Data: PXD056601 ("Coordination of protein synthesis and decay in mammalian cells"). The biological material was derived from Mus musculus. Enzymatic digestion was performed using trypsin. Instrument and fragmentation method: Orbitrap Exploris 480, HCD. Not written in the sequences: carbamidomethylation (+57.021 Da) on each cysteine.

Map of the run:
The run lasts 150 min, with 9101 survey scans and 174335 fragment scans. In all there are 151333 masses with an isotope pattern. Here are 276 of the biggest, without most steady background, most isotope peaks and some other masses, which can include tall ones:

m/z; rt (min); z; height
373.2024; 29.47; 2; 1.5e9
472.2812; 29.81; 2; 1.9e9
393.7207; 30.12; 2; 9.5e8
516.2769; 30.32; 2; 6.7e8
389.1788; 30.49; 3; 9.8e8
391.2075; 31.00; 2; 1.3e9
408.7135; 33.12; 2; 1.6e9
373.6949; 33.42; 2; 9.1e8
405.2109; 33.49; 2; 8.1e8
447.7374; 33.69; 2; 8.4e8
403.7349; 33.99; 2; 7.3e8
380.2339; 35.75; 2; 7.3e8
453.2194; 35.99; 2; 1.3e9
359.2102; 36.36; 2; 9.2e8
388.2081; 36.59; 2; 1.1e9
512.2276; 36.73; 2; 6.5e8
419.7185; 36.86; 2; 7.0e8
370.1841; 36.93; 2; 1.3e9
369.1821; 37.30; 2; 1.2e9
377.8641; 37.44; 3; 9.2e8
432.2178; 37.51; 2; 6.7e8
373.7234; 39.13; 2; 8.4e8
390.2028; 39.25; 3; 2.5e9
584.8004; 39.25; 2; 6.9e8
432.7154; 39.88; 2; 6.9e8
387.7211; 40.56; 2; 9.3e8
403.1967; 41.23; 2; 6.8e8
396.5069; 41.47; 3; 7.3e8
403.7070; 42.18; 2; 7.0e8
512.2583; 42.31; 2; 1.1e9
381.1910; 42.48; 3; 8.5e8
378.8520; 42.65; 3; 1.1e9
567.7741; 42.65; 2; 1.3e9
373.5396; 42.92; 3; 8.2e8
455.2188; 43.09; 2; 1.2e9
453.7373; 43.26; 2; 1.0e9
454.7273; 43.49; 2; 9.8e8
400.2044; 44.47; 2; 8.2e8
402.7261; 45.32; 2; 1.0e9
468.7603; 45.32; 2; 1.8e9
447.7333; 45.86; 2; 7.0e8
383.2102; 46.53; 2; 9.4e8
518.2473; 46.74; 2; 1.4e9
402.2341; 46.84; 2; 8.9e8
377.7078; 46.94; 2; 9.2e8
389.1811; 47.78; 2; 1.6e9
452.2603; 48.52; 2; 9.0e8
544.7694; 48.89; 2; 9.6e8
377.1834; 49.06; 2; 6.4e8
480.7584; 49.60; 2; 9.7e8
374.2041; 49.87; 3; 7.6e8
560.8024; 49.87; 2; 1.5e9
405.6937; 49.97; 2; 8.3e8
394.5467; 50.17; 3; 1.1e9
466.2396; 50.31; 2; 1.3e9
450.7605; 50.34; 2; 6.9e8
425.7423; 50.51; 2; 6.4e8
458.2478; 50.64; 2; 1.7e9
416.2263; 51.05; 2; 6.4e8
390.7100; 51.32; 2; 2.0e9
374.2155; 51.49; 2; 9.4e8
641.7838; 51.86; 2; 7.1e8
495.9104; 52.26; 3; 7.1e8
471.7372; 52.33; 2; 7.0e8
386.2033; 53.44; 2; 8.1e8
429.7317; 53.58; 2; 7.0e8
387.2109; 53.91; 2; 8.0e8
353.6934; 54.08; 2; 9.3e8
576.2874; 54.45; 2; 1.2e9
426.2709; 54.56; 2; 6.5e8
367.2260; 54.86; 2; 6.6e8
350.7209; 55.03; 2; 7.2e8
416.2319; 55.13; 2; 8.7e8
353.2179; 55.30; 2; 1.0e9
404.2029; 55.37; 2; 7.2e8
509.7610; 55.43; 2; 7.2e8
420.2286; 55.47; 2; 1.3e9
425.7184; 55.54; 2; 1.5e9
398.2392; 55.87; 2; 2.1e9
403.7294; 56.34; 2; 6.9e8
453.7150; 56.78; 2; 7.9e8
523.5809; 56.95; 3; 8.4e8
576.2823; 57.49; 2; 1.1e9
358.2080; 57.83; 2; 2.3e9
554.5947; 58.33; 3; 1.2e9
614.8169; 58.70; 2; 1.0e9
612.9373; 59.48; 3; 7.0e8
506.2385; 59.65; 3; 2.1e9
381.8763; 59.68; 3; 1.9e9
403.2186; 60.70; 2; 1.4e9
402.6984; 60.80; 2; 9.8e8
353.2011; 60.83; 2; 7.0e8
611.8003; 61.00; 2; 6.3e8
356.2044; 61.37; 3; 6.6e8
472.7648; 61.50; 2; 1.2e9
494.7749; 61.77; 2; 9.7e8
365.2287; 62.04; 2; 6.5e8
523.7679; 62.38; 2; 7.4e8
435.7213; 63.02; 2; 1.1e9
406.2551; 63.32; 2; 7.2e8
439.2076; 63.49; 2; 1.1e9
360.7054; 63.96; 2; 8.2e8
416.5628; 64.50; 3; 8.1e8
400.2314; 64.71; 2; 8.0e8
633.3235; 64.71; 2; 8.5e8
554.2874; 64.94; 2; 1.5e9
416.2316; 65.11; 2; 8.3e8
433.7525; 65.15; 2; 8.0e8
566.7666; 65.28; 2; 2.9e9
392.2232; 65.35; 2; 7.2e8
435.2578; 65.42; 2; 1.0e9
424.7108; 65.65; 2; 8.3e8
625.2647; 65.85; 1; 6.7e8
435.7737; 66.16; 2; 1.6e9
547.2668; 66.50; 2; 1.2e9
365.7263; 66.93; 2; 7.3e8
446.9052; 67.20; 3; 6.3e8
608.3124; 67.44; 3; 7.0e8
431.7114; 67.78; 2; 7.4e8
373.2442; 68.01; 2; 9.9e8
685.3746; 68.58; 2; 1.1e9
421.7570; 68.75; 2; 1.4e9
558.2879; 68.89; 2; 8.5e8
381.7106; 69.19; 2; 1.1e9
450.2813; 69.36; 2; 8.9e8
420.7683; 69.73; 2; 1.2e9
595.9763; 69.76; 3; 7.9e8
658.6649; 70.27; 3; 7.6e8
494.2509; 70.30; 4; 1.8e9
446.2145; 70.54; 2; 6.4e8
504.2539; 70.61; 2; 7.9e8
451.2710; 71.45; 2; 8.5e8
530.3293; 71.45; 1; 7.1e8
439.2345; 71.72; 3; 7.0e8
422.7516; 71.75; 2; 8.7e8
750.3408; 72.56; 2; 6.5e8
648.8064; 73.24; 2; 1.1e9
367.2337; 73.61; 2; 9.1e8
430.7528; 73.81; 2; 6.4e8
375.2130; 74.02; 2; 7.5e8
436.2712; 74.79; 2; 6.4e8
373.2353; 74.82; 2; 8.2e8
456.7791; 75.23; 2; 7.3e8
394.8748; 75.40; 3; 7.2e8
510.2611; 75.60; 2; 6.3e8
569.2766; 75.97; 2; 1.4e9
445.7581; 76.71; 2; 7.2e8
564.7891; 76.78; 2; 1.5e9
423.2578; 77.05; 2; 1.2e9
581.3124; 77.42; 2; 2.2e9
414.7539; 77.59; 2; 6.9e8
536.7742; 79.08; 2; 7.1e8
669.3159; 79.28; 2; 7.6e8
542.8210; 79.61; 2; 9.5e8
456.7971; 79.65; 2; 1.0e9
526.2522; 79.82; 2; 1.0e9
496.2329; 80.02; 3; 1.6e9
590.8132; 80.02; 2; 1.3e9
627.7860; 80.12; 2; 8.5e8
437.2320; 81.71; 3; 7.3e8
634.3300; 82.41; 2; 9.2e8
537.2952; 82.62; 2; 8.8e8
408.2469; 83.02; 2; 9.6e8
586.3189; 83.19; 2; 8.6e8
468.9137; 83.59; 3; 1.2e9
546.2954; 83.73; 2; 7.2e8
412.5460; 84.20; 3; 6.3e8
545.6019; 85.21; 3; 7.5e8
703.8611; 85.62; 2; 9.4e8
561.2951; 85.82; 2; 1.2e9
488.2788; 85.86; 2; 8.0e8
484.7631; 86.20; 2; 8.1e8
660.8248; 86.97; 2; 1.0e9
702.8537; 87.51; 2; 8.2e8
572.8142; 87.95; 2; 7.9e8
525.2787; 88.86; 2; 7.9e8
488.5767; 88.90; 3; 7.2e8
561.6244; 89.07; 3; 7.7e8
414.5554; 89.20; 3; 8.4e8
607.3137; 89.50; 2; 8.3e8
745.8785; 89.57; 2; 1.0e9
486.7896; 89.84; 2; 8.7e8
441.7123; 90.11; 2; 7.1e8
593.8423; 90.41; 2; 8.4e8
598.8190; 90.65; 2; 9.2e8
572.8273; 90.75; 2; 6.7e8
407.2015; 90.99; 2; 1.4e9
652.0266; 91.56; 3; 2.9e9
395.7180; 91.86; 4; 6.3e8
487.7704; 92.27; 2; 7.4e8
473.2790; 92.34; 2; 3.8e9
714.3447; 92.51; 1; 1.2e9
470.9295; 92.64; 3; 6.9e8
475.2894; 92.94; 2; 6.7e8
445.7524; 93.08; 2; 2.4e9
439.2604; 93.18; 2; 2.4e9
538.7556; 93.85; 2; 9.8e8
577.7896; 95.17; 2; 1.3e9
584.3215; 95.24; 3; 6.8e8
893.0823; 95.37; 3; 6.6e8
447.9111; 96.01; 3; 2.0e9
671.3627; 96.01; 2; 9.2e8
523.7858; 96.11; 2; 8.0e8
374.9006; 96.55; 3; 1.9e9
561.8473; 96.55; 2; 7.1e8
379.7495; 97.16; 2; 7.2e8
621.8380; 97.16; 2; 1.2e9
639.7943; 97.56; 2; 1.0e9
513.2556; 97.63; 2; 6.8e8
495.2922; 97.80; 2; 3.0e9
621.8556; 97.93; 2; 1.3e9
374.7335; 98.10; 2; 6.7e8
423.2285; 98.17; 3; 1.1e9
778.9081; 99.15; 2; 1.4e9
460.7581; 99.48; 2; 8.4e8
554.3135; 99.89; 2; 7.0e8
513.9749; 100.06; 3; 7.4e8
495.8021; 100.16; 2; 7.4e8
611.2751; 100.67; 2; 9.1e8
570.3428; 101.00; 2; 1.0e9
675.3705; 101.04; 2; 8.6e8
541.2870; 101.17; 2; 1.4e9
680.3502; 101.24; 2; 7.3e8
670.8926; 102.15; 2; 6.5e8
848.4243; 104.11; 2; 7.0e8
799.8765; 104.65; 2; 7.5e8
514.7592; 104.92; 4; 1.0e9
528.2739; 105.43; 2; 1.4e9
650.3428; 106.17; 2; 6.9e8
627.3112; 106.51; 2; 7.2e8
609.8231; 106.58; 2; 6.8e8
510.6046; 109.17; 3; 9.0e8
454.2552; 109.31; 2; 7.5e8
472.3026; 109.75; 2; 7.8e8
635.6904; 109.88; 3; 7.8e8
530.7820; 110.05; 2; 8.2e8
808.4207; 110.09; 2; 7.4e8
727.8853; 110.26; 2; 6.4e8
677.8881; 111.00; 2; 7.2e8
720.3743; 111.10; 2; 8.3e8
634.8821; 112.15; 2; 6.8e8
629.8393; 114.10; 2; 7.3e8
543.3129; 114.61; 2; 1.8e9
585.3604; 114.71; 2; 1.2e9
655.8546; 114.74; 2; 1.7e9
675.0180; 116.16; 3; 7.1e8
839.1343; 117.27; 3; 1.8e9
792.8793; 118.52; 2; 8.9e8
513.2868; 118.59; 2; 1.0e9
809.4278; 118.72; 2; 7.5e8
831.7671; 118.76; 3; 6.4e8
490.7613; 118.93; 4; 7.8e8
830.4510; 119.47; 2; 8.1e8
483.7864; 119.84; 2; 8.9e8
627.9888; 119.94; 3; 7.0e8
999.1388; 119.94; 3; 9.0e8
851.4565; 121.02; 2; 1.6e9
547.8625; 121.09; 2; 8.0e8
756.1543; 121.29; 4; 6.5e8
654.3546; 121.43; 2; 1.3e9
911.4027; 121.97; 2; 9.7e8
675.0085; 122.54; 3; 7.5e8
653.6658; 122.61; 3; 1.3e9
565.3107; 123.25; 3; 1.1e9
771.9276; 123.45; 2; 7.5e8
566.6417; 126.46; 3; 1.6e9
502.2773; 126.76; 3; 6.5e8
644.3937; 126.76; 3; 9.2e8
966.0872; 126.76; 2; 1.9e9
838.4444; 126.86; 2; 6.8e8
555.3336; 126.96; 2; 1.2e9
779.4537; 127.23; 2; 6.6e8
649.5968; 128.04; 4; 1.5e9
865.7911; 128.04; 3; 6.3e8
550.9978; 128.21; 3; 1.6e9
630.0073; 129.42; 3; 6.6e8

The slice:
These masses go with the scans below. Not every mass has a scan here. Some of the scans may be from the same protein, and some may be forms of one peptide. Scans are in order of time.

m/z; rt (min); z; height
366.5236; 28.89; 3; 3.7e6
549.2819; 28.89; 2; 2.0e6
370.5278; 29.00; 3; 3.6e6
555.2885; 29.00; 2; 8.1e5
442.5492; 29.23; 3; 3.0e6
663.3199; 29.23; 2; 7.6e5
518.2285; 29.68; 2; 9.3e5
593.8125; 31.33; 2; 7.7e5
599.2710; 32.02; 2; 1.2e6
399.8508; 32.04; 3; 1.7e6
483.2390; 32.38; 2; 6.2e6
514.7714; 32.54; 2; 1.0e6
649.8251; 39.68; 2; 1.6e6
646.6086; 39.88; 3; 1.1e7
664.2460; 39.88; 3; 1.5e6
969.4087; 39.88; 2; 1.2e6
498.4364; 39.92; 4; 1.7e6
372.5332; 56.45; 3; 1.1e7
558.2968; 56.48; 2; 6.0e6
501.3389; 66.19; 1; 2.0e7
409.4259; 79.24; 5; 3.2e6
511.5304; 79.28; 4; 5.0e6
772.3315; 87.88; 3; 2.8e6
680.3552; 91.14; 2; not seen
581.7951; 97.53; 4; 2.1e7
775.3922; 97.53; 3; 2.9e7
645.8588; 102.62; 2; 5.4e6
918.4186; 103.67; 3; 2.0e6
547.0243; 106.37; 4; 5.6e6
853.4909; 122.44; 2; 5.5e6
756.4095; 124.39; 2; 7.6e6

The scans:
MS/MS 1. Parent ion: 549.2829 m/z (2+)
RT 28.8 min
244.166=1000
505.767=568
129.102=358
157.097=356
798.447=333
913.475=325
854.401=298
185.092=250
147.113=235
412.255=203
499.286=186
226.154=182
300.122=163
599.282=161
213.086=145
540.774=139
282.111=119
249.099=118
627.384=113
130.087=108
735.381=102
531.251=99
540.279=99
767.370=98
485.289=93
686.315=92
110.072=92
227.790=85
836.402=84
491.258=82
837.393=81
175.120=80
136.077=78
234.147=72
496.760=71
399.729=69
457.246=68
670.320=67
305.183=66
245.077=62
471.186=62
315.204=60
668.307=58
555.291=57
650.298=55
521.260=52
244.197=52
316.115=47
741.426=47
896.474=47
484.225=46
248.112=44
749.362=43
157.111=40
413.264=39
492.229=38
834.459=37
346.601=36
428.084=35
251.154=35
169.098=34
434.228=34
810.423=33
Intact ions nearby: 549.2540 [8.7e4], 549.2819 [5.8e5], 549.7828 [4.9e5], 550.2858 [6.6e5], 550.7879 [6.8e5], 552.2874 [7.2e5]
Matched peaks:
  147.113 y(1) +K
  244.166 y(2) +P
  315.204 y(3) +A
  412.255 y(4) +P
  499.286 y(5) +S
  627.384 y(6) +K
  741.426 y(7) +N
  798.447 y(8) +G
  399.729 y(8)²⁺
  913.475 y(9) +D
  457.246 y(9)²⁺
  505.767 y(10)²⁺ +P
  185.092 b(2) +SP
  300.122 b(3) +D
  471.186 b(5) +GN
  599.282 b(6) +K
  686.315 b(7) +S
  854.401 b(9) +PA
  129.102 y(1)-H2O
  130.087 y(1)-NH3
  226.154 y(2)-H2O
  496.760 y(10)-H2O²⁺
  282.111 b(3)-H2O
  668.307 b(7)-H2O
  836.402 b(9)-H2O
  157.097 a(2)
  540.279 precursor-H2O²⁺
  540.774 precursor-NH3²⁺
  169.098 internal-PA
  213.086 internal-PD
Likeliest peptide: SPDGNKSPAPK
P(correct): 0.99
Close rivals: n/a

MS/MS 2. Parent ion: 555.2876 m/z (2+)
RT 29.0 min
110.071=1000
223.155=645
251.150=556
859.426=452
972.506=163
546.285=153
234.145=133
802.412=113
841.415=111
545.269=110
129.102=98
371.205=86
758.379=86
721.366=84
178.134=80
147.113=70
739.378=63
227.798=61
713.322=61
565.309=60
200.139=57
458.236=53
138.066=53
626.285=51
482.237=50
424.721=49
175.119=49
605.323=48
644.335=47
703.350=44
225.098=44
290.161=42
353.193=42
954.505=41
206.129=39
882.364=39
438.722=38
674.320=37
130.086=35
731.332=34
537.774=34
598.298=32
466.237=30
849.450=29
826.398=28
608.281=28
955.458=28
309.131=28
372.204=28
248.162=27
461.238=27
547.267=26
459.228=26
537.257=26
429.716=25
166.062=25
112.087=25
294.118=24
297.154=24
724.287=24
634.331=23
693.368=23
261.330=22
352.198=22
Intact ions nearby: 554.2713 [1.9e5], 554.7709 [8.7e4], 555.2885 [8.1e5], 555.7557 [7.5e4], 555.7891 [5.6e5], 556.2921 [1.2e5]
Matched peaks:
  147.113 y(1) +K
  234.145 y(2) +S
  371.205 y(3) +H
  458.236 y(4) +S
  545.269 y(5) +S
  644.335 y(6) +V
  758.379 y(7) +N
  859.426 y(8) +T
  972.506 y(9) +L
  251.150 b(2) +HL
  352.198 b(3) +T
  466.237 b(4) +N
  565.309 b(5) +V
  739.378 b(7) +SS
  438.722 b(8)²⁺ +H
  482.237 b(9)²⁺ +S
  129.102 y(1)-H2O
  130.086 y(1)-NH3
  353.193 y(3)-H2O
  841.415 y(8)-H2O
  954.505 y(9)-H2O
  634.331 b(6)-H2O
  721.366 b(7)-H2O
  429.716 b(8)-H2O²⁺
  223.155 a(2)
  546.285 precursor-H2O²⁺
  225.098 internal-SH
  110.071 immonium H
Likeliest peptide: HLTNVSSHSK
P(correct): 0.99
Close rivals: n/a

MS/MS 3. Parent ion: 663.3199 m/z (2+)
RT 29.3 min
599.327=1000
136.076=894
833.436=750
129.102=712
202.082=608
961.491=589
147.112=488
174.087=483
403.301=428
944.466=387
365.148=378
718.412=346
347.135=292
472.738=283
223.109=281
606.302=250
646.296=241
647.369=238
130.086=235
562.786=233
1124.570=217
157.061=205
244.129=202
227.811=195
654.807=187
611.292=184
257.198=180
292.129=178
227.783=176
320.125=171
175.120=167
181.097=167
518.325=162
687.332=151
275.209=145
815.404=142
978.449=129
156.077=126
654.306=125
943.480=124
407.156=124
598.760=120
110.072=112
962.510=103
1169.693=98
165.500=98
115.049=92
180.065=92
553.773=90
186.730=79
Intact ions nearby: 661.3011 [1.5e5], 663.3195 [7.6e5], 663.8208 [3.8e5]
Matched peaks:
  147.112 y(1) +K
  275.209 y(2) +K
  403.301 y(3) +K
  518.325 y(4) +D
  647.369 y(5) +E
  718.412 y(6) +A
  833.436 y(7) +D
  961.491 y(8) +Q
  1124.570 y(9) +Y
  562.786 y(9)²⁺
  606.302 y(10)²⁺ +S
  202.082 b(2) +NS
  365.148 b(3) +Y
  129.102 y(1)-H2O
  130.086 y(1)-NH3
  257.198 y(2)-H2O
  943.480 y(8)-H2O
  944.466 y(8)-NH3
  472.738 y(8)-NH3²⁺
  553.773 y(9)-H2O²⁺
  347.135 b(3)-H2O
  174.087 a(2)
  654.306 precursor-H2O²⁺
  654.807 precursor-NH3²⁺
  244.129 internal-DK
  292.129 internal-YQ
  407.156 internal-YQD
  136.076 immonium Y
Likeliest peptide: NSYQDAEDKKK
P(correct): 0.99
Close rivals: n/a

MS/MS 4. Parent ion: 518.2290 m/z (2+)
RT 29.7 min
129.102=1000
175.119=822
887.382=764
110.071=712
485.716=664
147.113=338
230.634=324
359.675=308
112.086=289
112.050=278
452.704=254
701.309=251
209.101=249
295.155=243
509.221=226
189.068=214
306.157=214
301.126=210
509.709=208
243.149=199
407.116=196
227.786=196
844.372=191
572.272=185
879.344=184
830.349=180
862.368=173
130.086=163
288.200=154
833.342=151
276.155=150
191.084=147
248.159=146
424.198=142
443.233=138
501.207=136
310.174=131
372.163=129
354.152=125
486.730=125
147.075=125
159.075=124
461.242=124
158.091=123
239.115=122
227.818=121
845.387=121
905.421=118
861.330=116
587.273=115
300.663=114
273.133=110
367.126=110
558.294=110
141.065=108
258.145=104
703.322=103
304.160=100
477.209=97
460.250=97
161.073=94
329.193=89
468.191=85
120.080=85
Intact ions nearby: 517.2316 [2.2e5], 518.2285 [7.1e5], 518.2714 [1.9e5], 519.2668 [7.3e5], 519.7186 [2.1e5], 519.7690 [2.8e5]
Matched peaks:
  175.119 y(1) +R
  304.160 y(2) +E
  295.155 y(4)²⁺ +ER
  359.675 y(5)²⁺ +E
  424.198 y(6)²⁺ +E
  452.704 y(7)²⁺ +G
  189.068 b(2) +MG
  861.330 b(7)
  158.091 y(1)-NH3
  443.233 y(3)-NH3
  572.272 y(4)-NH3
  701.309 y(5)-NH3
  830.349 y(6)-NH3
  887.382 y(7)-NH3
  161.073 a(2)
  833.342 a(7)
  509.221 precursor-H2O²⁺
  509.709 precursor-NH3²⁺
  112.086 immonium R-NH3
Likeliest peptide: MGEEERER
P(correct): 0.99
Close rivals: n/a

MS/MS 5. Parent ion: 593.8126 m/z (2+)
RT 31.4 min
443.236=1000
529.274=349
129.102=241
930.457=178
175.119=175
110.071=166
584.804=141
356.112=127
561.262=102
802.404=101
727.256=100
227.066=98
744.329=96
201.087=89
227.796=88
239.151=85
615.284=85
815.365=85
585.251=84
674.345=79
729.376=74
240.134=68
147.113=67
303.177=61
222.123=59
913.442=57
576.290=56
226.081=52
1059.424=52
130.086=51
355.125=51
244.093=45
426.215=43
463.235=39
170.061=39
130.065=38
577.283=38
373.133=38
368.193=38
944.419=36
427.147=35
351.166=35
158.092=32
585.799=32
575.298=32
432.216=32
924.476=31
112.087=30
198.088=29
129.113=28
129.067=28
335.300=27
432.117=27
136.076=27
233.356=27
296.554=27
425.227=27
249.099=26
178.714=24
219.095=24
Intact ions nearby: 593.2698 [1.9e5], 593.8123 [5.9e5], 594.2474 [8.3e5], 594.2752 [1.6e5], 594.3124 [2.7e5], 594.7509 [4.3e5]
Matched peaks:
  175.119 y(1) +R
  303.177 y(2) +Q
  432.216 y(3) +E
  561.262 y(4) +E
  674.345 y(5) +L
  802.404 y(6) +Q
  930.457 y(7) +Q
  158.092 y(1)-NH3
  913.442 y(7)-NH3
  239.151 b(2)-H2O
  240.134 b(2)-NH3
  368.193 b(3)-NH3
  584.804 precursor-H2O²⁺
  112.087 immonium R-NH3
  129.113 immonium R
Likeliest peptide: QKQQLEEQR
P(correct): 0.99
Close rivals: n/a
Apparently also in the isolation window: QDEAEGDPGNR (2+, m/z 594.25): b(2) 244.093, b(3) 373.133, y(4) 443.236, y(6) 615.284, y(7) 744.329, y(8) 815.365, y(10) 1059.424

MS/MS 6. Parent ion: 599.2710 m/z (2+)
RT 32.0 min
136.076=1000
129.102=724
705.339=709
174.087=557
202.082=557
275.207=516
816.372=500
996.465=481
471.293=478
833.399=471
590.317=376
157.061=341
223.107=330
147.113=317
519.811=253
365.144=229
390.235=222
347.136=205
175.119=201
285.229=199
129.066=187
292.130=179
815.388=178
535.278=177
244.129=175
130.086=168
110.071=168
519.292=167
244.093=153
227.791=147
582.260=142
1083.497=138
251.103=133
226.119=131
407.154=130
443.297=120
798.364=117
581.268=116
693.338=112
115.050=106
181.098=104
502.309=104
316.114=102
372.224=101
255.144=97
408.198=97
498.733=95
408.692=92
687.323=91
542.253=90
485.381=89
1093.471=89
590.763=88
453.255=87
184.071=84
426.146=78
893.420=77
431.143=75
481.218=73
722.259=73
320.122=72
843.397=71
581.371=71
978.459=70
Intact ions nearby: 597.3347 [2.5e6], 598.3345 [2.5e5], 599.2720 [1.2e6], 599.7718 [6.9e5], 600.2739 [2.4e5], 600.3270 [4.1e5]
Against scan 3, this peptide measures about 128.10 Da lighter. The peaks in common include that scan's b(2), b(3), y(1) and y(2). Shifted by that mass: that scan's y(4) to 390.235 (y(3) here), y(6) to 590.317 (y(5) here), y(7) to 705.339 (y(6) here), y(8) to 833.399 (y(7) here), y(9) to 996.465 (y(8) here).
Matched peaks:
  147.113 y(1) +K
  275.207 y(2) +K
  390.235 y(3) +D
  590.317 y(5) +AE
  705.339 y(6) +D
  833.399 y(7) +Q
  996.465 y(8) +Y
  498.733 y(8)²⁺
  1083.497 y(9) +S
  542.253 y(9)²⁺
  202.082 b(2) +NS
  365.144 b(3) +Y
  129.102 y(1)-H2O
  130.086 y(1)-NH3
  372.224 y(3)-H2O
  687.323 y(6)-H2O
  815.388 y(7)-H2O
  816.372 y(7)-NH3
  408.198 y(7)-H2O²⁺
  408.692 y(7)-NH3²⁺
  978.459 y(8)-H2O
  184.071 b(2)-H2O
  347.136 b(3)-H2O
  174.087 a(2)
  590.763 precursor-NH3²⁺
  223.107 internal-SY-CO
  244.093 internal-QD
  244.129 internal-DK
  251.103 internal-SY
  292.130 internal-YQ
  316.114 internal-DAE
  407.154 internal-YQD
  431.143 internal-DAED
  136.076 immonium Y
Likeliest peptide: NSYQDAEDKK
P(correct): 0.99
Close rivals: n/a

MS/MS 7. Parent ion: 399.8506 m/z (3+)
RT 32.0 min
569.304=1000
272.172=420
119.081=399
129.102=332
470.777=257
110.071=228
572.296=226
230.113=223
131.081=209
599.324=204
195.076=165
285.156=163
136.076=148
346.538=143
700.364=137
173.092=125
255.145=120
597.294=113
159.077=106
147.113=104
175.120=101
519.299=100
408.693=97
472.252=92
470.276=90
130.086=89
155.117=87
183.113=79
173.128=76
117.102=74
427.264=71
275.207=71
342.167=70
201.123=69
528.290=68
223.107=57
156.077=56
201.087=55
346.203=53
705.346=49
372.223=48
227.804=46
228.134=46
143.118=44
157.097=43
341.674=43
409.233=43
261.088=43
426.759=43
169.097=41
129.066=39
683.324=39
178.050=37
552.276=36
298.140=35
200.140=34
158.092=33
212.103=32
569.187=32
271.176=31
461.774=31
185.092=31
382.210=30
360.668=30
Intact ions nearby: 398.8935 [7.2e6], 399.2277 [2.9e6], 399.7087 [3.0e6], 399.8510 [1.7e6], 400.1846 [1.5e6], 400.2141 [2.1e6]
Same neutral mass as scan 6, in a different charge state and at about the same time. Shared peaks include scan 6's y(1), y(2) and y(6).
Matched peaks:
  147.113 y(1) +K
  275.207 y(2) +K
  705.346 y(6)
  129.102 y(1)-H2O
  130.086 y(1)-NH3
  372.223 y(3)-H2O
  572.296 y(5)-H2O
  408.693 y(7)-NH3²⁺
  136.076 immonium Y
Likeliest peptide: NSYQDAEDKK
P(correct): 0.90
Close rivals: n/a

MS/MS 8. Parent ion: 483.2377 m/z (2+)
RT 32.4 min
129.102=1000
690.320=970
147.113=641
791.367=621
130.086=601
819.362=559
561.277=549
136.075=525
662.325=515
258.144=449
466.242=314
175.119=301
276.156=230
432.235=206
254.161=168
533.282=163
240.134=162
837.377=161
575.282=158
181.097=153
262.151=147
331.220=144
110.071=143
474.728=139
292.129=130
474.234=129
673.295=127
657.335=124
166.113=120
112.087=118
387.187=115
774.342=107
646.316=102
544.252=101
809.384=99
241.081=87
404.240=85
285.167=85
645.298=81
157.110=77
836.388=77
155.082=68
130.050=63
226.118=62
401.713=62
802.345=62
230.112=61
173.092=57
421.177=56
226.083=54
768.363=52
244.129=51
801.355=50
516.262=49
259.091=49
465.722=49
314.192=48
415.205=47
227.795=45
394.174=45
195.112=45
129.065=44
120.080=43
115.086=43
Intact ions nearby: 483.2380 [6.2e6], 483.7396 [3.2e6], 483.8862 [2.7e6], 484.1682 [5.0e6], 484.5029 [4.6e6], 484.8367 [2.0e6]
Matched peaks:
  147.113 y(1) +K
  276.156 y(2) +E
  285.167 b(2) +RQ
  432.235 b(3) +F
  561.277 b(4) +E
  690.320 b(5) +E
  819.362 b(6) +E
  129.102 y(1)-H2O
  130.086 y(1)-NH3
  258.144 y(2)-H2O
  387.187 y(3)-H2O
  415.205 b(3)-NH3
  544.252 b(4)-NH3
  673.295 b(5)-NH3
  801.355 b(6)-H2O
  404.240 a(3)
  533.282 a(4)
  662.325 a(5)
  791.367 a(6)
  474.234 precursor-H2O²⁺
  474.728 precursor-NH3²⁺
  241.081 internal-EE-H2O
  259.091 internal-EE
  112.087 immonium R-NH3
  120.080 immonium F
Likeliest peptide: RQFEEEK
P(correct): 0.99
Close rivals: n/a

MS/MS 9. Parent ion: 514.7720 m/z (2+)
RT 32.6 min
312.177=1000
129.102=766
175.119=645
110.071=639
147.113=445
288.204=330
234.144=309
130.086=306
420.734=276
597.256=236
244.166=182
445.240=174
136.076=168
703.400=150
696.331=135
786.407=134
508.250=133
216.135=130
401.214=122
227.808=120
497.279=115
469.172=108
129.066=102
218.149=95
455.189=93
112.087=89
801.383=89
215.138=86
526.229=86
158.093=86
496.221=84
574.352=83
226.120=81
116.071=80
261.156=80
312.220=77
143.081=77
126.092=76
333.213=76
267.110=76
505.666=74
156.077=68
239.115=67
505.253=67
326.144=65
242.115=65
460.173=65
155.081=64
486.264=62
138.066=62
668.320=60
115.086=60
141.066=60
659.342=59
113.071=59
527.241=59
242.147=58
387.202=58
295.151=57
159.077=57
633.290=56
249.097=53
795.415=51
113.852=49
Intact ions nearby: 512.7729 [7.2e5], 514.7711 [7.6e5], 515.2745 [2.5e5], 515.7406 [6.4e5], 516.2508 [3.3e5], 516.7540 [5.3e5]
Matched peaks:
  147.113 y(1) +K
  234.144 y(2) +S
  333.213 y(3) +V
  574.352 y(6) +AAV
  703.400 y(7) +Q[Deamidated]
  420.734 y(8)²⁺ +H
  326.144 b(3) +STH
  455.189 b(4) +Q[Deamidated]
  526.229 b(5) +A
  597.256 b(6) +A
  696.331 b(7) +V
  795.415 b(8) +V
  129.102 y(1)-H2O
  130.086 y(1)-NH3
  216.135 y(2)-H2O
  242.147 internal-AAV
  110.071 immonium H
Likeliest peptide: STHQ[Deamidated]AAVVSK
P(correct): 0.99
Close rivals: n/a

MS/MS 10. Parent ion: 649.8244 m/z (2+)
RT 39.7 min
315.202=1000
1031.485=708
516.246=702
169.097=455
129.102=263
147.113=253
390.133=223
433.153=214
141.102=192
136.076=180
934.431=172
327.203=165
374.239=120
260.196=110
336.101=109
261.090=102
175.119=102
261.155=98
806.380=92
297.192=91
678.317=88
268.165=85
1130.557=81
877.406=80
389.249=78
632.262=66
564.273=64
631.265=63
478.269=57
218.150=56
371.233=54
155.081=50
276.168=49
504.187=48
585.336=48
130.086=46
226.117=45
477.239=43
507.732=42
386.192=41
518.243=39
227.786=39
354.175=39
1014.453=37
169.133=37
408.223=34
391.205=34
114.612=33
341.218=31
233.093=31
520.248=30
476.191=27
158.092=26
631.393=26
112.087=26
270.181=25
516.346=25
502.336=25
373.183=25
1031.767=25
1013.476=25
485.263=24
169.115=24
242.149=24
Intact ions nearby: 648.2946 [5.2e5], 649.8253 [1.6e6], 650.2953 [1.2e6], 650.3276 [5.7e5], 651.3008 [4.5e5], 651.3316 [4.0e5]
Matched peaks:
  175.119 y(1) +R
  477.239 y(4) +SQS
  564.273 y(5) +S
  678.317 y(6) +N
  806.380 y(7) +Q
  877.406 y(8) +A
  934.431 y(9) +G
  1031.485 y(10) +P
  516.246 y(10)²⁺
  1130.557 y(11) +V
  169.097 b(2) +AP
  268.165 b(3) +V
  158.092 y(1)-NH3
  373.183 y(3)-NH3
  1013.476 y(10)-H2O
  1014.453 y(10)-NH3
  507.732 y(10)-NH3²⁺
  141.102 a(2)
  155.081 internal-PG
  226.117 internal-PGA
  354.175 internal-PGAQ
  112.087 immonium R-NH3
Likeliest peptide: APVPGAQNSSQSR
P(correct): 0.99
Close rivals: n/a

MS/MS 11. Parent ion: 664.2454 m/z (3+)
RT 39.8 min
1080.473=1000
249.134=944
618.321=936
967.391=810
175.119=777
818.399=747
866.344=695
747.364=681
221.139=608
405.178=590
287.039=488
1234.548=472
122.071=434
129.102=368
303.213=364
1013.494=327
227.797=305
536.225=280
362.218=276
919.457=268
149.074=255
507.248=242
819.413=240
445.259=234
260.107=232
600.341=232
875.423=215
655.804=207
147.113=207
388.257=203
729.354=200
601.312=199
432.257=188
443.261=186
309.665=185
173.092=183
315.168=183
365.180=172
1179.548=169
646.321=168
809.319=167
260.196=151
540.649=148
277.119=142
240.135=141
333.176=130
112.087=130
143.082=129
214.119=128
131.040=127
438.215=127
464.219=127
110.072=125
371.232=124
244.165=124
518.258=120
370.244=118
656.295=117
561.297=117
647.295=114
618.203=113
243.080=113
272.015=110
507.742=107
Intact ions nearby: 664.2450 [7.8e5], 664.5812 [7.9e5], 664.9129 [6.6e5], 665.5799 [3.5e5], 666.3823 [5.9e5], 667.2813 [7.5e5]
Matched peaks:
  175.119 y(1) +R
  303.213 y(2) +K
  432.257 y(3) +E
  561.297 y(4) +E
  618.321 y(5) +G
  309.665 y(5)²⁺
  747.364 y(6) +E
  818.399 y(7) +A
  919.457 y(8) +T
  260.107 b(2) +MQ
  729.354 y(6)-H2O
  365.180 y(6)-H2O²⁺
  243.080 b(2)-NH3
  112.087 immonium R-NH3
Likeliest peptide: MQNDSAENETAEGEEKR, carrying an iron(III) ion in place of three protons (+52.911 Da) at an undetermined site
P(correct): 0.90
Close rivals: n/a

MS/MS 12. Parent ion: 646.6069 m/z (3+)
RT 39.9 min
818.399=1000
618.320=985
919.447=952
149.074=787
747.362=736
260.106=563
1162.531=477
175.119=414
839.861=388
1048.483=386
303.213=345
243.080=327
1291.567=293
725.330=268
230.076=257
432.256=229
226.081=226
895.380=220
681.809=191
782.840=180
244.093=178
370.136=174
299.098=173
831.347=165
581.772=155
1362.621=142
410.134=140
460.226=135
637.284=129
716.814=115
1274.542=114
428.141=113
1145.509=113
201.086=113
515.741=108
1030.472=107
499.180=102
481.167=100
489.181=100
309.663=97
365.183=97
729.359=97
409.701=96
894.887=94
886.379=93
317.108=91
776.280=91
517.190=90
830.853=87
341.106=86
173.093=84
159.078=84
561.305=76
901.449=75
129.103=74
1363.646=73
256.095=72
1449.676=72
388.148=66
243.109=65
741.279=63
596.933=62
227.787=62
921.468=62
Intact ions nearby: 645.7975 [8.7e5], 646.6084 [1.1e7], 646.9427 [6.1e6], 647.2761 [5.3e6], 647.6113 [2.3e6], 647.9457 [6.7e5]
Against scan 11, the neutral mass is about 52.92 Da lighter. The peaks in common include scan 11's y(2), y(3), y(4), y(5), y(5)²⁺, y(6), y(7) and y(8).
Matched peaks:
  175.119 y(1) +R
  303.213 y(2) +K
  432.256 y(3) +E
  561.305 y(4) +E
  618.320 y(5) +G
  309.663 y(5)²⁺
  747.362 y(6) +E
  818.399 y(7) +A
  409.701 y(7)²⁺
  919.447 y(8) +T
  460.226 y(8)²⁺
  1048.483 y(9) +E
  1162.531 y(10) +N
  581.772 y(10)²⁺
  1291.567 y(11) +E
  1362.621 y(12) +A
  681.809 y(12)²⁺
  725.330 y(13)²⁺ +S
  782.840 y(14)²⁺ +D
  839.861 y(15)²⁺ +N
  260.106 b(2) +MQ
  489.181 b(4) +ND
  776.280 b(7) +SAE
  729.359 y(6)-H2O
  365.183 y(6)-H2O²⁺
  1030.472 y(9)-H2O
  515.741 y(9)-H2O²⁺
  1145.509 y(10)-NH3
  1274.542 y(11)-NH3
  637.284 y(11)-H2O²⁺
  716.814 y(13)-NH3²⁺
  830.853 y(15)-H2O²⁺
  831.347 y(15)-NH3²⁺
  894.887 y(16)-H2O²⁺
  895.380 y(16)-NH3²⁺
  243.080 b(2)-NH3
  159.078 internal-SA
  173.093 internal-TA
  201.086 internal-AE
  226.081 internal-EN-H2O
  230.076 internal-ND
  243.109 internal-QN
  244.093 internal-EN
  299.098 internal-NDS-H2O
  317.108 internal-NDS
  388.148 internal-NDSA
Likeliest peptide: MQNDSAENETAEGEEKR
P(correct): 0.99
Close rivals: n/a

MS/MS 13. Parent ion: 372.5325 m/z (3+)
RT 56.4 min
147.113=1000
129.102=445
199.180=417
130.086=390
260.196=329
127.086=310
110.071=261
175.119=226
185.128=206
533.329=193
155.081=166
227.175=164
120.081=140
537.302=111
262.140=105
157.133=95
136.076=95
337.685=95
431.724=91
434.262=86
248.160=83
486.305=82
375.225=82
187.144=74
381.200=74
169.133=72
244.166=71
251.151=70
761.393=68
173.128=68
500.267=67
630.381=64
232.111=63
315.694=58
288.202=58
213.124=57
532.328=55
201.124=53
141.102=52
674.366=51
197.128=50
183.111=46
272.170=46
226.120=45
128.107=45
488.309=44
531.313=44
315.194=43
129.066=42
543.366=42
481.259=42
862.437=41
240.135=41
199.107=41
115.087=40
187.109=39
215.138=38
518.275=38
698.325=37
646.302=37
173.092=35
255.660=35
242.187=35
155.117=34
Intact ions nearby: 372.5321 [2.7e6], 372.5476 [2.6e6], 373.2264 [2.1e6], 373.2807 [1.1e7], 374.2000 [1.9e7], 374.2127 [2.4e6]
Matched peaks:
  147.113 y(1) +K
  537.302 y(5)
  674.366 y(6) +H
  337.685 y(6)²⁺
  761.393 y(7) +S
  381.200 y(7)²⁺
  862.437 y(8) +T
  431.724 y(8)²⁺
  481.259 y(9)²⁺ +V
  155.081 b(2) +GP
  129.102 y(1)-H2O
  130.086 y(1)-NH3
  127.086 a(2)
  110.071 immonium H
  120.081 immonium F
Likeliest peptide: GPVTSHGFSVK
P(correct): 0.99
Close rivals: n/a

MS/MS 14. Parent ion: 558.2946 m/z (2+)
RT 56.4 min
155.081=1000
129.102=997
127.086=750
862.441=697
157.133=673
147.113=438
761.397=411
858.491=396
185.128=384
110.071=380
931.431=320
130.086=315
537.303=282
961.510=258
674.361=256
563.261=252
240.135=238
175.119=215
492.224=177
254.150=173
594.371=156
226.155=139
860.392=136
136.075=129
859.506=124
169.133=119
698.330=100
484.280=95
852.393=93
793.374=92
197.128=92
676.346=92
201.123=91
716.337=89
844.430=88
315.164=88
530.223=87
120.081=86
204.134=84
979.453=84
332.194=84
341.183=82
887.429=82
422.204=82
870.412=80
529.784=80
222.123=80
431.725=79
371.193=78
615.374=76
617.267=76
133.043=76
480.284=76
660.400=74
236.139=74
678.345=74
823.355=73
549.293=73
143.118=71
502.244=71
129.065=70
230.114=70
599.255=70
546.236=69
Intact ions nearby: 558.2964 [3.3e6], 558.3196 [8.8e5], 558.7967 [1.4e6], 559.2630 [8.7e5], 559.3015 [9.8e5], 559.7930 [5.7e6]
The same neutral mass as scan 13, in a different charge state and at about the same time. The peaks in common include that scan's b(2), y(1), y(5), y(6), y(7), y(8) and y(8)²⁺.
Matched peaks:
  147.113 y(1) +K
  480.284 y(4) +FSV
  537.303 y(5) +G
  674.361 y(6) +H
  761.397 y(7) +S
  862.441 y(8) +T
  431.725 y(8)²⁺
  961.510 y(9) +V
  529.784 y(10)²⁺ +P
  155.081 b(2) +GP
  254.150 b(3) +V
  870.412 b(9)
  129.102 y(1)-H2O
  130.086 y(1)-NH3
  844.430 y(8)-H2O
  236.139 b(3)-H2O
  852.393 b(9)-H2O
  127.086 a(2)
  226.155 a(3)
  549.293 precursor-H2O²⁺
  169.133 internal-PV-CO
  197.128 internal-PV
  201.123 internal-VT
  110.071 immonium H
  120.081 immonium F
Likeliest peptide: GPVTSHGFSVK
P(correct): 0.99
Close rivals: n/a

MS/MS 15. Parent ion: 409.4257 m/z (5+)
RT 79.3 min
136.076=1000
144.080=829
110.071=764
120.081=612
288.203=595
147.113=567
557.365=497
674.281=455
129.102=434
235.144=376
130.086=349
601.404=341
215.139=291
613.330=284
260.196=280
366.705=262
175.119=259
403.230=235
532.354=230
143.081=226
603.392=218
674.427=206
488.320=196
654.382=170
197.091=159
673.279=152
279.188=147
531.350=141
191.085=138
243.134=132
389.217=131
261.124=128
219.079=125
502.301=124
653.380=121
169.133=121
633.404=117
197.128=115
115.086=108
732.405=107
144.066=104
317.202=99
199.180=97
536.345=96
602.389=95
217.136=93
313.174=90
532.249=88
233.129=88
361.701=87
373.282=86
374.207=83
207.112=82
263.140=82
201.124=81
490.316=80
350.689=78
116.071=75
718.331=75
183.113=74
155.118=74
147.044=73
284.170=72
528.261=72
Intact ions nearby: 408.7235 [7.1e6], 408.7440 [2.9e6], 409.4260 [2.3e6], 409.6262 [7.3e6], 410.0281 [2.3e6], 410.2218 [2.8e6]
Matched peaks:
  147.113 y(1) +K
  260.196 y(2) +L
  373.282 y(3) +I
  536.345 y(4) +Y
  633.404 y(5) +P
  317.202 y(5)²⁺
  243.134 b(2) +IE
  129.102 y(1)-H2O
  130.086 y(1)-NH3
  732.405 b(7)-H2O
  366.705 b(7)-H2O²⁺
  215.139 a(2)
  374.207 internal-PYI
  110.071 immonium H
  136.076 immonium Y
Likeliest peptide: IEILHGSEHVAHSPYILK
P(correct): 0.90
Close rivals: n/a

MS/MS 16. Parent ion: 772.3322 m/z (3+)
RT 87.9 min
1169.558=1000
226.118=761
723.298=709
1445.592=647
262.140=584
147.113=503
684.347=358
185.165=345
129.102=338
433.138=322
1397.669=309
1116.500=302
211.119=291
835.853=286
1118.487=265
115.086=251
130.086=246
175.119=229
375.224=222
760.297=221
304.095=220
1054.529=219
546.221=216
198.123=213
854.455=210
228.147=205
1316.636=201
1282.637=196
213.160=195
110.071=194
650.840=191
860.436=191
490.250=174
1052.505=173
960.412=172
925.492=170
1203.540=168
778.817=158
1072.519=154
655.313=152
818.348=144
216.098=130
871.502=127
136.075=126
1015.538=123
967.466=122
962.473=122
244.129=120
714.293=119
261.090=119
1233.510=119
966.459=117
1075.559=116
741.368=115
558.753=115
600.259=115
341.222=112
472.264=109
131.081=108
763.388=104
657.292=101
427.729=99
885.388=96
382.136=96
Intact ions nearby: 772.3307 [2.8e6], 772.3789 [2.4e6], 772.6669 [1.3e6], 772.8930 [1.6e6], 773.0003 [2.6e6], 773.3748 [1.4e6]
Matched peaks:
  175.119 y(1) +R
  760.297 y(5)
  960.412 y(7) +SI
  1118.487 y(9) +GT
  1233.510 y(10) +D
  1445.592 y(12) +PD
  723.298 y(12)²⁺
  835.853 y(14)²⁺ +PQ
  885.388 y(15)²⁺ +V
  304.095 b(3) +DGM
  433.138 b(4) +E
  546.221 b(5) +L
  714.293 y(12)-H2O²⁺
  778.817 y(13)-NH3²⁺
  110.071 immonium H
Likeliest peptide: DGMELVPQPDDGTSICQCHR
P(correct): 0.99
Close rivals: n/a
Apparently also in the isolation window: ARPFPDGLAEDIDK (2+, m/z 772.39): y(1) 147.113, b(2) 228.147, y(2) 262.140, y(3) 375.224, b(4) 472.264, y(4) 490.250, b(6) 684.347, b(7) 741.368, b(8) 854.455, y(8) 860.436, b(9) 925.492, b(10) 1054.529, y(10) 1072.519, b(11) 1169.558, b(12) 1282.637, y(12) 1316.636, b(13) 1397.669

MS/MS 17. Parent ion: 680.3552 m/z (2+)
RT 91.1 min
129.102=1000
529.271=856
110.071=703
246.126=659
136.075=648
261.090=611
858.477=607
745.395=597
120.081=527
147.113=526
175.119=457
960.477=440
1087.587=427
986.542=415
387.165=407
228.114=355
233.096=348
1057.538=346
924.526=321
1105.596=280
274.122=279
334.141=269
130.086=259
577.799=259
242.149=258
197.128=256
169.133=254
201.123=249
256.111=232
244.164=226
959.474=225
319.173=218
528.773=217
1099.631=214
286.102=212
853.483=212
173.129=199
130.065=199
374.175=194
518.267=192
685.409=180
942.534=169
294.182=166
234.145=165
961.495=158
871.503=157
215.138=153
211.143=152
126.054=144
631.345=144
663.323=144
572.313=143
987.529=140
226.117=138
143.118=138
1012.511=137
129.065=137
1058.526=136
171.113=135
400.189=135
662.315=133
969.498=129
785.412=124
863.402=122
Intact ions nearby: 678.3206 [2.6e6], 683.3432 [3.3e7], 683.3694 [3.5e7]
Matched peaks:
  175.119 y(1) +R
  518.267 y(4) +QNT
  631.345 y(5) +I
  745.395 y(6) +N
  858.477 y(7) +I
  986.542 y(8) +Q
  1099.631 y(9) +L
  261.090 b(2) +ME
  374.175 b(3) +L
  969.498 y(8)-NH3
  233.096 a(2)
Likeliest peptide: MELQINIQNTR
P(correct): 0.99
Close rivals: n/a

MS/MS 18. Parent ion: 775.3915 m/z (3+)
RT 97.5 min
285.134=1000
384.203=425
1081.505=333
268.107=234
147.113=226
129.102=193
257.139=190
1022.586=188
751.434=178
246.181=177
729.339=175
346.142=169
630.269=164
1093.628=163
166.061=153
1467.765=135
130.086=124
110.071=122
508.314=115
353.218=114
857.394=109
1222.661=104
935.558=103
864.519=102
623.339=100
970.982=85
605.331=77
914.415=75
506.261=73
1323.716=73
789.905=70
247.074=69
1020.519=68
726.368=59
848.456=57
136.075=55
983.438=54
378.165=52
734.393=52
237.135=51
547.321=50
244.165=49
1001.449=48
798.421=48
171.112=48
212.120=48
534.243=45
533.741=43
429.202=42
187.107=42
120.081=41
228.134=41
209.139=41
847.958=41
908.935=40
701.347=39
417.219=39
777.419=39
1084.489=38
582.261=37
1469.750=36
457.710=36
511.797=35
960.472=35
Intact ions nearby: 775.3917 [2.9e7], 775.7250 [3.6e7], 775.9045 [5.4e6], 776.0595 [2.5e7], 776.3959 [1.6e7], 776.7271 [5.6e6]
Matched peaks:
  147.113 y(1) +K
  246.181 y(2) +V
  508.314 y(4) +YV
  623.339 y(5) +D
  751.434 y(6) +K
  864.519 y(7) +I
  935.558 y(8) +A
  1022.586 y(9) +S
  511.797 y(9)²⁺
  1093.628 y(10) +A
  547.321 y(10)²⁺
  1222.661 y(11) +E
  1323.716 y(12) +T
  1467.765 y(14) +GS
  734.393 y(14)²⁺
  798.421 y(15)²⁺ +Q
  847.958 y(16)²⁺ +V
  970.982 y(18)²⁺ +MD
  1020.519 y(19)²⁺ +V
  726.368 y(20)³⁺ +H
  285.134 b(2) +FH
  384.203 b(3) +V
  630.269 b(5) +MD
  729.339 b(6) +V
  857.394 b(7) +Q
  429.202 b(7)²⁺
  914.415 b(8) +G
  457.710 b(8)²⁺
  1001.449 b(9) +S
  908.935 b(17)²⁺
  129.102 y(1)-H2O
  130.086 y(1)-NH3
  605.331 y(5)-H2O
  789.905 y(15)-NH3²⁺
  983.438 b(9)-H2O
  1084.489 b(10)-H2O
  257.139 a(2)
  701.347 a(6)
  209.139 internal-HV-CO
  228.134 internal-VQ
  237.135 internal-HV
  247.074 internal-MD
  346.142 internal-VMD
  378.165 internal-DYV
  506.261 internal-KDYV
  110.071 immonium H
  120.081 immonium F
  136.075 immonium Y
  848.456 y(16)²⁺+i
Likeliest peptide: FHVMDVQGSTEASAIKDYVVK
P(correct): 0.99
Close rivals: n/a

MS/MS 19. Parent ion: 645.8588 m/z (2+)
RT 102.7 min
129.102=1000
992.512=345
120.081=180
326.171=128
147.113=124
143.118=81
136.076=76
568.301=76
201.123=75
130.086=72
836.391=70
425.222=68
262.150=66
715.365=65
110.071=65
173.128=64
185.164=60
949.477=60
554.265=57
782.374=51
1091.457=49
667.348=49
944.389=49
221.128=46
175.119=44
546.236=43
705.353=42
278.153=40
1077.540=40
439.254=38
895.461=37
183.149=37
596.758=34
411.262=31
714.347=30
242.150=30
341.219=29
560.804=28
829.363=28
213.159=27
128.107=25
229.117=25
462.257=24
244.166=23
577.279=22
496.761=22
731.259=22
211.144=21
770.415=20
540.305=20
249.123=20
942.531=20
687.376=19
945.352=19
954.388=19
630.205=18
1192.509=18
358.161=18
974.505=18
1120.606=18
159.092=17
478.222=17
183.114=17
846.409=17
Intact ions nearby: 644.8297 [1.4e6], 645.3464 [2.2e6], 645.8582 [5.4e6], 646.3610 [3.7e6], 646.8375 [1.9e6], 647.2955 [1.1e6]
Matched peaks:
  147.113 y(1) +K
  278.153 y(2) +M
  425.222 y(3) +F
  554.265 y(4) +E
  667.348 y(5) +I
  782.374 y(6) +D
  895.461 y(7) +L
  992.512 y(8) +P
  496.761 y(8)²⁺
  1120.606 y(9) +K
  560.804 y(9)²⁺
  129.102 y(1)-H2O
  130.086 y(1)-NH3
  974.505 y(8)-H2O
  143.118 a(2)
  326.171 internal-PLD
  358.161 internal-DIE
  439.254 internal-PLDI
  568.301 internal-PLDIE
  715.365 internal-PLDIEF
  120.081 immonium F
Likeliest peptide: GLKPLDIEFMK
P(correct): 0.99
Close rivals: n/a

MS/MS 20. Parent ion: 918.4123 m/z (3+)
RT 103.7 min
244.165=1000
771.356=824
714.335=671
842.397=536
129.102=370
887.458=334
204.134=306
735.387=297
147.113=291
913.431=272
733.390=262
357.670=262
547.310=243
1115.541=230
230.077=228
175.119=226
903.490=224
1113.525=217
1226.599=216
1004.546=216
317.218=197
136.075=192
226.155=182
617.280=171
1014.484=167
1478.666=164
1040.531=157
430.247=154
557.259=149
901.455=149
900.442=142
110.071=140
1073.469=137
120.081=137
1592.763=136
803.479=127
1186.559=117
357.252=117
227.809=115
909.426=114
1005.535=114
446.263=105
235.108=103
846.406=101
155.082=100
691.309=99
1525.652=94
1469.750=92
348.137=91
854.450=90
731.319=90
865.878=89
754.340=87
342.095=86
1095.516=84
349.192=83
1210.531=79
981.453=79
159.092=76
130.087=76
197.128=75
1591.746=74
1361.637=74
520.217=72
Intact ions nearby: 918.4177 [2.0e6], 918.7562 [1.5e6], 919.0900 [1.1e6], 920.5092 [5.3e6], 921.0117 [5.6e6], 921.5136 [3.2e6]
Matched peaks:
  175.119 y(1) +R
  617.280 y(5)
  714.335 y(6) +P
  357.670 y(6)²⁺
  771.356 y(7) +G
  842.397 y(8) +A
  913.431 y(9) +A
  1014.484 y(10) +T
  1115.541 y(11) +T
  1113.525 y(21)²⁺
  691.309 b(7)
  1525.652 b(15)
  754.340 y(7)-NH3
  230.077 internal-DGG
  136.075 immonium Y
Likeliest peptide: ALNDGGYGPYSDVSEITTAAGPPGQCR
P(correct): 0.90
Close rivals: n/a

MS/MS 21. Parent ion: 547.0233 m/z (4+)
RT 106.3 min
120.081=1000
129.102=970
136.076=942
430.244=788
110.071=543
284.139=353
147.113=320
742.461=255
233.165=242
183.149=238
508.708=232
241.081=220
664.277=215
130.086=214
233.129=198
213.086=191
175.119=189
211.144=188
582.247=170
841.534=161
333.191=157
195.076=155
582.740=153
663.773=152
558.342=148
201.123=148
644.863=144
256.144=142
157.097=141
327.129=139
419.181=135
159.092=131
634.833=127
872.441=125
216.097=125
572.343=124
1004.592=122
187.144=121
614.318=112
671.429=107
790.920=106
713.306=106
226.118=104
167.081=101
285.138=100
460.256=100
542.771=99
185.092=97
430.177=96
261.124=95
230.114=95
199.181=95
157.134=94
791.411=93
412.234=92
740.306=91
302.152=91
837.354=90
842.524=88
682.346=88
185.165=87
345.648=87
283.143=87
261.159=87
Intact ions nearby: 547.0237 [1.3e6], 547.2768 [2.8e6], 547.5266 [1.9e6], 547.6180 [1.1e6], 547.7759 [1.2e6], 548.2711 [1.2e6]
Matched peaks:
  147.113 y(1) +K
  333.191 y(2) +W
  430.244 y(3) +P
  558.342 y(4) +K
  671.429 y(5) +L
  742.461 y(6) +A
  841.534 y(7) +V
  1004.592 y(8) +Y
  644.863 y(10)²⁺ +HF
  790.920 y(12)²⁺ +YE
  872.441 y(13)²⁺ +Y
  614.318 y(14)³⁺ +P
  129.102 y(1)-H2O
  130.086 y(1)-NH3
  412.234 y(3)-H2O
  241.081 b(2)-NH3
  327.129 b(3)-H2O
  508.708 b(8)-H2O²⁺
  582.247 b(9)-H2O²⁺
  582.740 b(9)-NH3²⁺
  663.773 b(10)-H2O²⁺
  713.306 b(11)-H2O²⁺
  230.114 a(2)
  542.771 precursor-NH3⁴⁺
  157.097 internal-SP-CO
  167.081 internal-SP-H2O
  185.092 internal-SP
  233.129 internal-PY-CO
  256.144 internal-PW-CO
  261.124 internal-PY
  284.139 internal-PW
  837.354 internal-PYYEHF
  110.071 immonium H
  120.081 immonium F
  136.076 immonium Y
  159.092 immonium W
  664.277 b(10)-H2O²⁺+i
Likeliest peptide: QESPYYEHFYVALKPWK
P(correct): 0.99
Close rivals: n/a

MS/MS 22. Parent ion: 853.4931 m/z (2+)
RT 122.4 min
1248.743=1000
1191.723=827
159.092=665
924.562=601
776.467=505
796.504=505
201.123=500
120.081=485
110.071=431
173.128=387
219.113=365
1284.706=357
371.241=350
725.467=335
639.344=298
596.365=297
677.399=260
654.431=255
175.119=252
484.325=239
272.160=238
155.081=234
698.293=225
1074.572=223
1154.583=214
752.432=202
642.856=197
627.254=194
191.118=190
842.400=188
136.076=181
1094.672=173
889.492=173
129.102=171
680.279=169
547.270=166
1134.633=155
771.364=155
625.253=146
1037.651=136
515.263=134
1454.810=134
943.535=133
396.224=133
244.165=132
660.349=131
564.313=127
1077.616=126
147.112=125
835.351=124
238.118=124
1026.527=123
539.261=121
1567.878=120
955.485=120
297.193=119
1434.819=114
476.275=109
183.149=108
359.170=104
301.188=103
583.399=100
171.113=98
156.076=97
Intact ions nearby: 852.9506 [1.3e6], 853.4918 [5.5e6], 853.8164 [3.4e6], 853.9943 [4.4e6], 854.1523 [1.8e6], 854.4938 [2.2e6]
Matched peaks:
  175.119 y(1) +R
  371.241 y(3) +PV
  484.325 y(4) +L
  583.399 y(5) +V
  654.431 y(6) +A
  725.467 y(7) +A
  796.504 y(8) +A
  924.562 y(9) +Q
  1037.651 y(10) +L
  1094.672 y(11) +G
  1191.723 y(12) +P
  596.365 y(12)²⁺
  1248.743 y(13) +G
  1434.819 y(14) +W
  201.123 b(2) +SL
  272.160 b(3) +A
  515.263 b(5) +WG
  173.128 a(2)
  244.165 a(3)
  155.081 internal-GP
  171.113 internal-GL
  396.224 internal-PGLQ
  159.092 immonium W
Likeliest peptide: SLAWGPGLQAAAVLPVR
P(correct): 0.99
Close rivals: n/a
Apparently also in the isolation window: FALPSPQHILGLPIGQHIYLSTR (3+, m/z 853.48): b(2) 219.113, y(5) 639.344, y(6) 752.432, y(7) 889.492, y(9) 1074.572, y(11) 1284.706, y(13) 1454.810

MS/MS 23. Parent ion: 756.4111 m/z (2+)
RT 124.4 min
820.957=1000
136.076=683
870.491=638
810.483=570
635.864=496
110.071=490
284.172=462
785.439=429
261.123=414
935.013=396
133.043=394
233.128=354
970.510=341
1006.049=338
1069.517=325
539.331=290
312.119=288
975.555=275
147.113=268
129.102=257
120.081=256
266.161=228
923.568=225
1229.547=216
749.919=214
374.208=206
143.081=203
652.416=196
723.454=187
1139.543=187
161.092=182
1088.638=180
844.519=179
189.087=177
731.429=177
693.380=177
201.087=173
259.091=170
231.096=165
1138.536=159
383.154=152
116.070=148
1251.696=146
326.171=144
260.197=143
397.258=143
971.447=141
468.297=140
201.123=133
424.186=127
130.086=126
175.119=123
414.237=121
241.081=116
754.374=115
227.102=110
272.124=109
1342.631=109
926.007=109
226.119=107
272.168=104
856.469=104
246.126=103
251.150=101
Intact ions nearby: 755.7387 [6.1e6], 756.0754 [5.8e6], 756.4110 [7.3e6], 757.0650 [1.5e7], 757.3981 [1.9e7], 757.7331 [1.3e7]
Matched peaks:
  147.113 y(1) +K
  260.197 y(2) +L
  731.429 y(7)
  844.519 y(8) +L
  975.555 y(9) +M
  1088.638 y(10) +L
  1251.696 y(11) +Y
  261.123 b(2) +YP
  424.186 b(3) +Y
  129.102 y(1)-H2O
  130.086 y(1)-NH3
  233.128 a(2)
  136.076 immonium Y
Likeliest peptide: YPYLMLGDSLVLK
P(correct): 0.99
Close rivals: n/a
Apparently also in the isolation window: STSELVHSEVCLLSALAALHK (3+, m/z 755.74): b(2) 189.087, y(2) 284.172, y(3) 397.258, y(5) 539.331, y(6) 652.416, y(7) 723.454, b(7) 754.374, y(8) 810.483, y(9) 923.568, b(10) 1069.517, b(11) 1229.547, b(12) 1342.631

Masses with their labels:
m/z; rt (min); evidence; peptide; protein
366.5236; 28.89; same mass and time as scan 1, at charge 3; SPDGNKSPAPK; Cald1
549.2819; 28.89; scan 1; SPDGNKSPAPK; Cald1
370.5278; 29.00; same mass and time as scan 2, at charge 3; HLTNVSSHSK; Arhgap10
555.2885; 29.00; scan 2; HLTNVSSHSK; Arhgap10
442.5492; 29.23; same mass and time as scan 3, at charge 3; NSYQDAEDKKK; Cald1
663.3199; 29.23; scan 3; NSYQDAEDKKK; Cald1
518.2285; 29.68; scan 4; MGEEERER; Cald1
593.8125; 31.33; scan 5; QKQQLEEQR; Cald1
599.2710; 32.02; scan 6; NSYQDAEDKK; Cald1
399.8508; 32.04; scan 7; NSYQDAEDKK; Cald1
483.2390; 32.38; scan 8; RQFEEEK; Septin7
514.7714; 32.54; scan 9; STHQ[Deamidated]AAVVSK; Cald1
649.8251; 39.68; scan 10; APVPGAQNSSQSR; Stoml2
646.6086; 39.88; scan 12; MQNDSAENETAEGEEKR; Cald1
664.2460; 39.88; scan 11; MQNDSAENETAEGEEKR + an iron(III) ion in place of three protons (+52.911 Da) (site open); Cald1
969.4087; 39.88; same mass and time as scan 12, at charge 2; MQNDSAENETAEGEEKR; Cald1
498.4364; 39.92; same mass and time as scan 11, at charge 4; MQNDSAENETAEGEEKR plus an iron(III) ion in place of three protons (+52.911 Da), site not determined; Cald1
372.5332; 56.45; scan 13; GPVTSHGFSVK; Fndc3b
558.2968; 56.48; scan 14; GPVTSHGFSVK; Fndc3b
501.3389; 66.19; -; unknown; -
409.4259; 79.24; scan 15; IEILHGSEHVAHSPYILK; Poglut3
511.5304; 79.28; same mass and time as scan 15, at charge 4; IEILHGSEHVAHSPYILK; Poglut3
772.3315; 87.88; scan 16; DGMELVPQPDDGTSICQCHR; Poglut3
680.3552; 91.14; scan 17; MELQINIQNTR; Arhgap10
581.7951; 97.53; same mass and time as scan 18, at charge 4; FHVMDVQGSTEASAIKDYVVK; Pdia4
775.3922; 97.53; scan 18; FHVMDVQGSTEASAIKDYVVK; Pdia4
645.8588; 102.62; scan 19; GLKPLDIEFMK; Septin7
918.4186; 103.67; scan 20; ALNDGGYGPYSDVSEITTAAGPPGQCR; Fndc3b
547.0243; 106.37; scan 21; QESPYYEHFYVALKPWK; Poglut3
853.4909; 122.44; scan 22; SLAWGPGLQAAAVLPVR; Poglut3
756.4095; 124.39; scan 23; YPYLMLGDSLVLK; Poglut3

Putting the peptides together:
- Scans 1, 3, 4, 5, 6, 7, 9, 11 and 12: 7 peptides of Caldesmon 1 (Cald1, E9QA15). These scans cover residues 137-153, 175-185, 255-262, 365-373, 640-649 and 728-738 of its 768 residues.
- Scans 2 and 17: 2 peptides of Rho GTPase-activating protein 10 (Arhgap10, Q6Y5D8). These scans cover residues 226-236 and 516-525 of its 786 residues.
- Scans 8 and 19: 2 peptides of Septin-7 (Septin7, O55131). These scans cover residues 170-180 and 401-407 of its 436 residues.
- Scans 13, 14 and 20: 2 peptides of Fibronectin type III domain-containing protein 3B (Fndc3b, Q6NWW9). These scans cover residues 585-595 and 748-774 of its 1207 residues.
- Scans 15, 16, 21, 22 and 23: 5 peptides of Protein O-glucosyltransferase 3 (Poglut3, G5E897). These scans cover residues 27-43, 111-128, 378-407 and 476-495 of its 503 residues.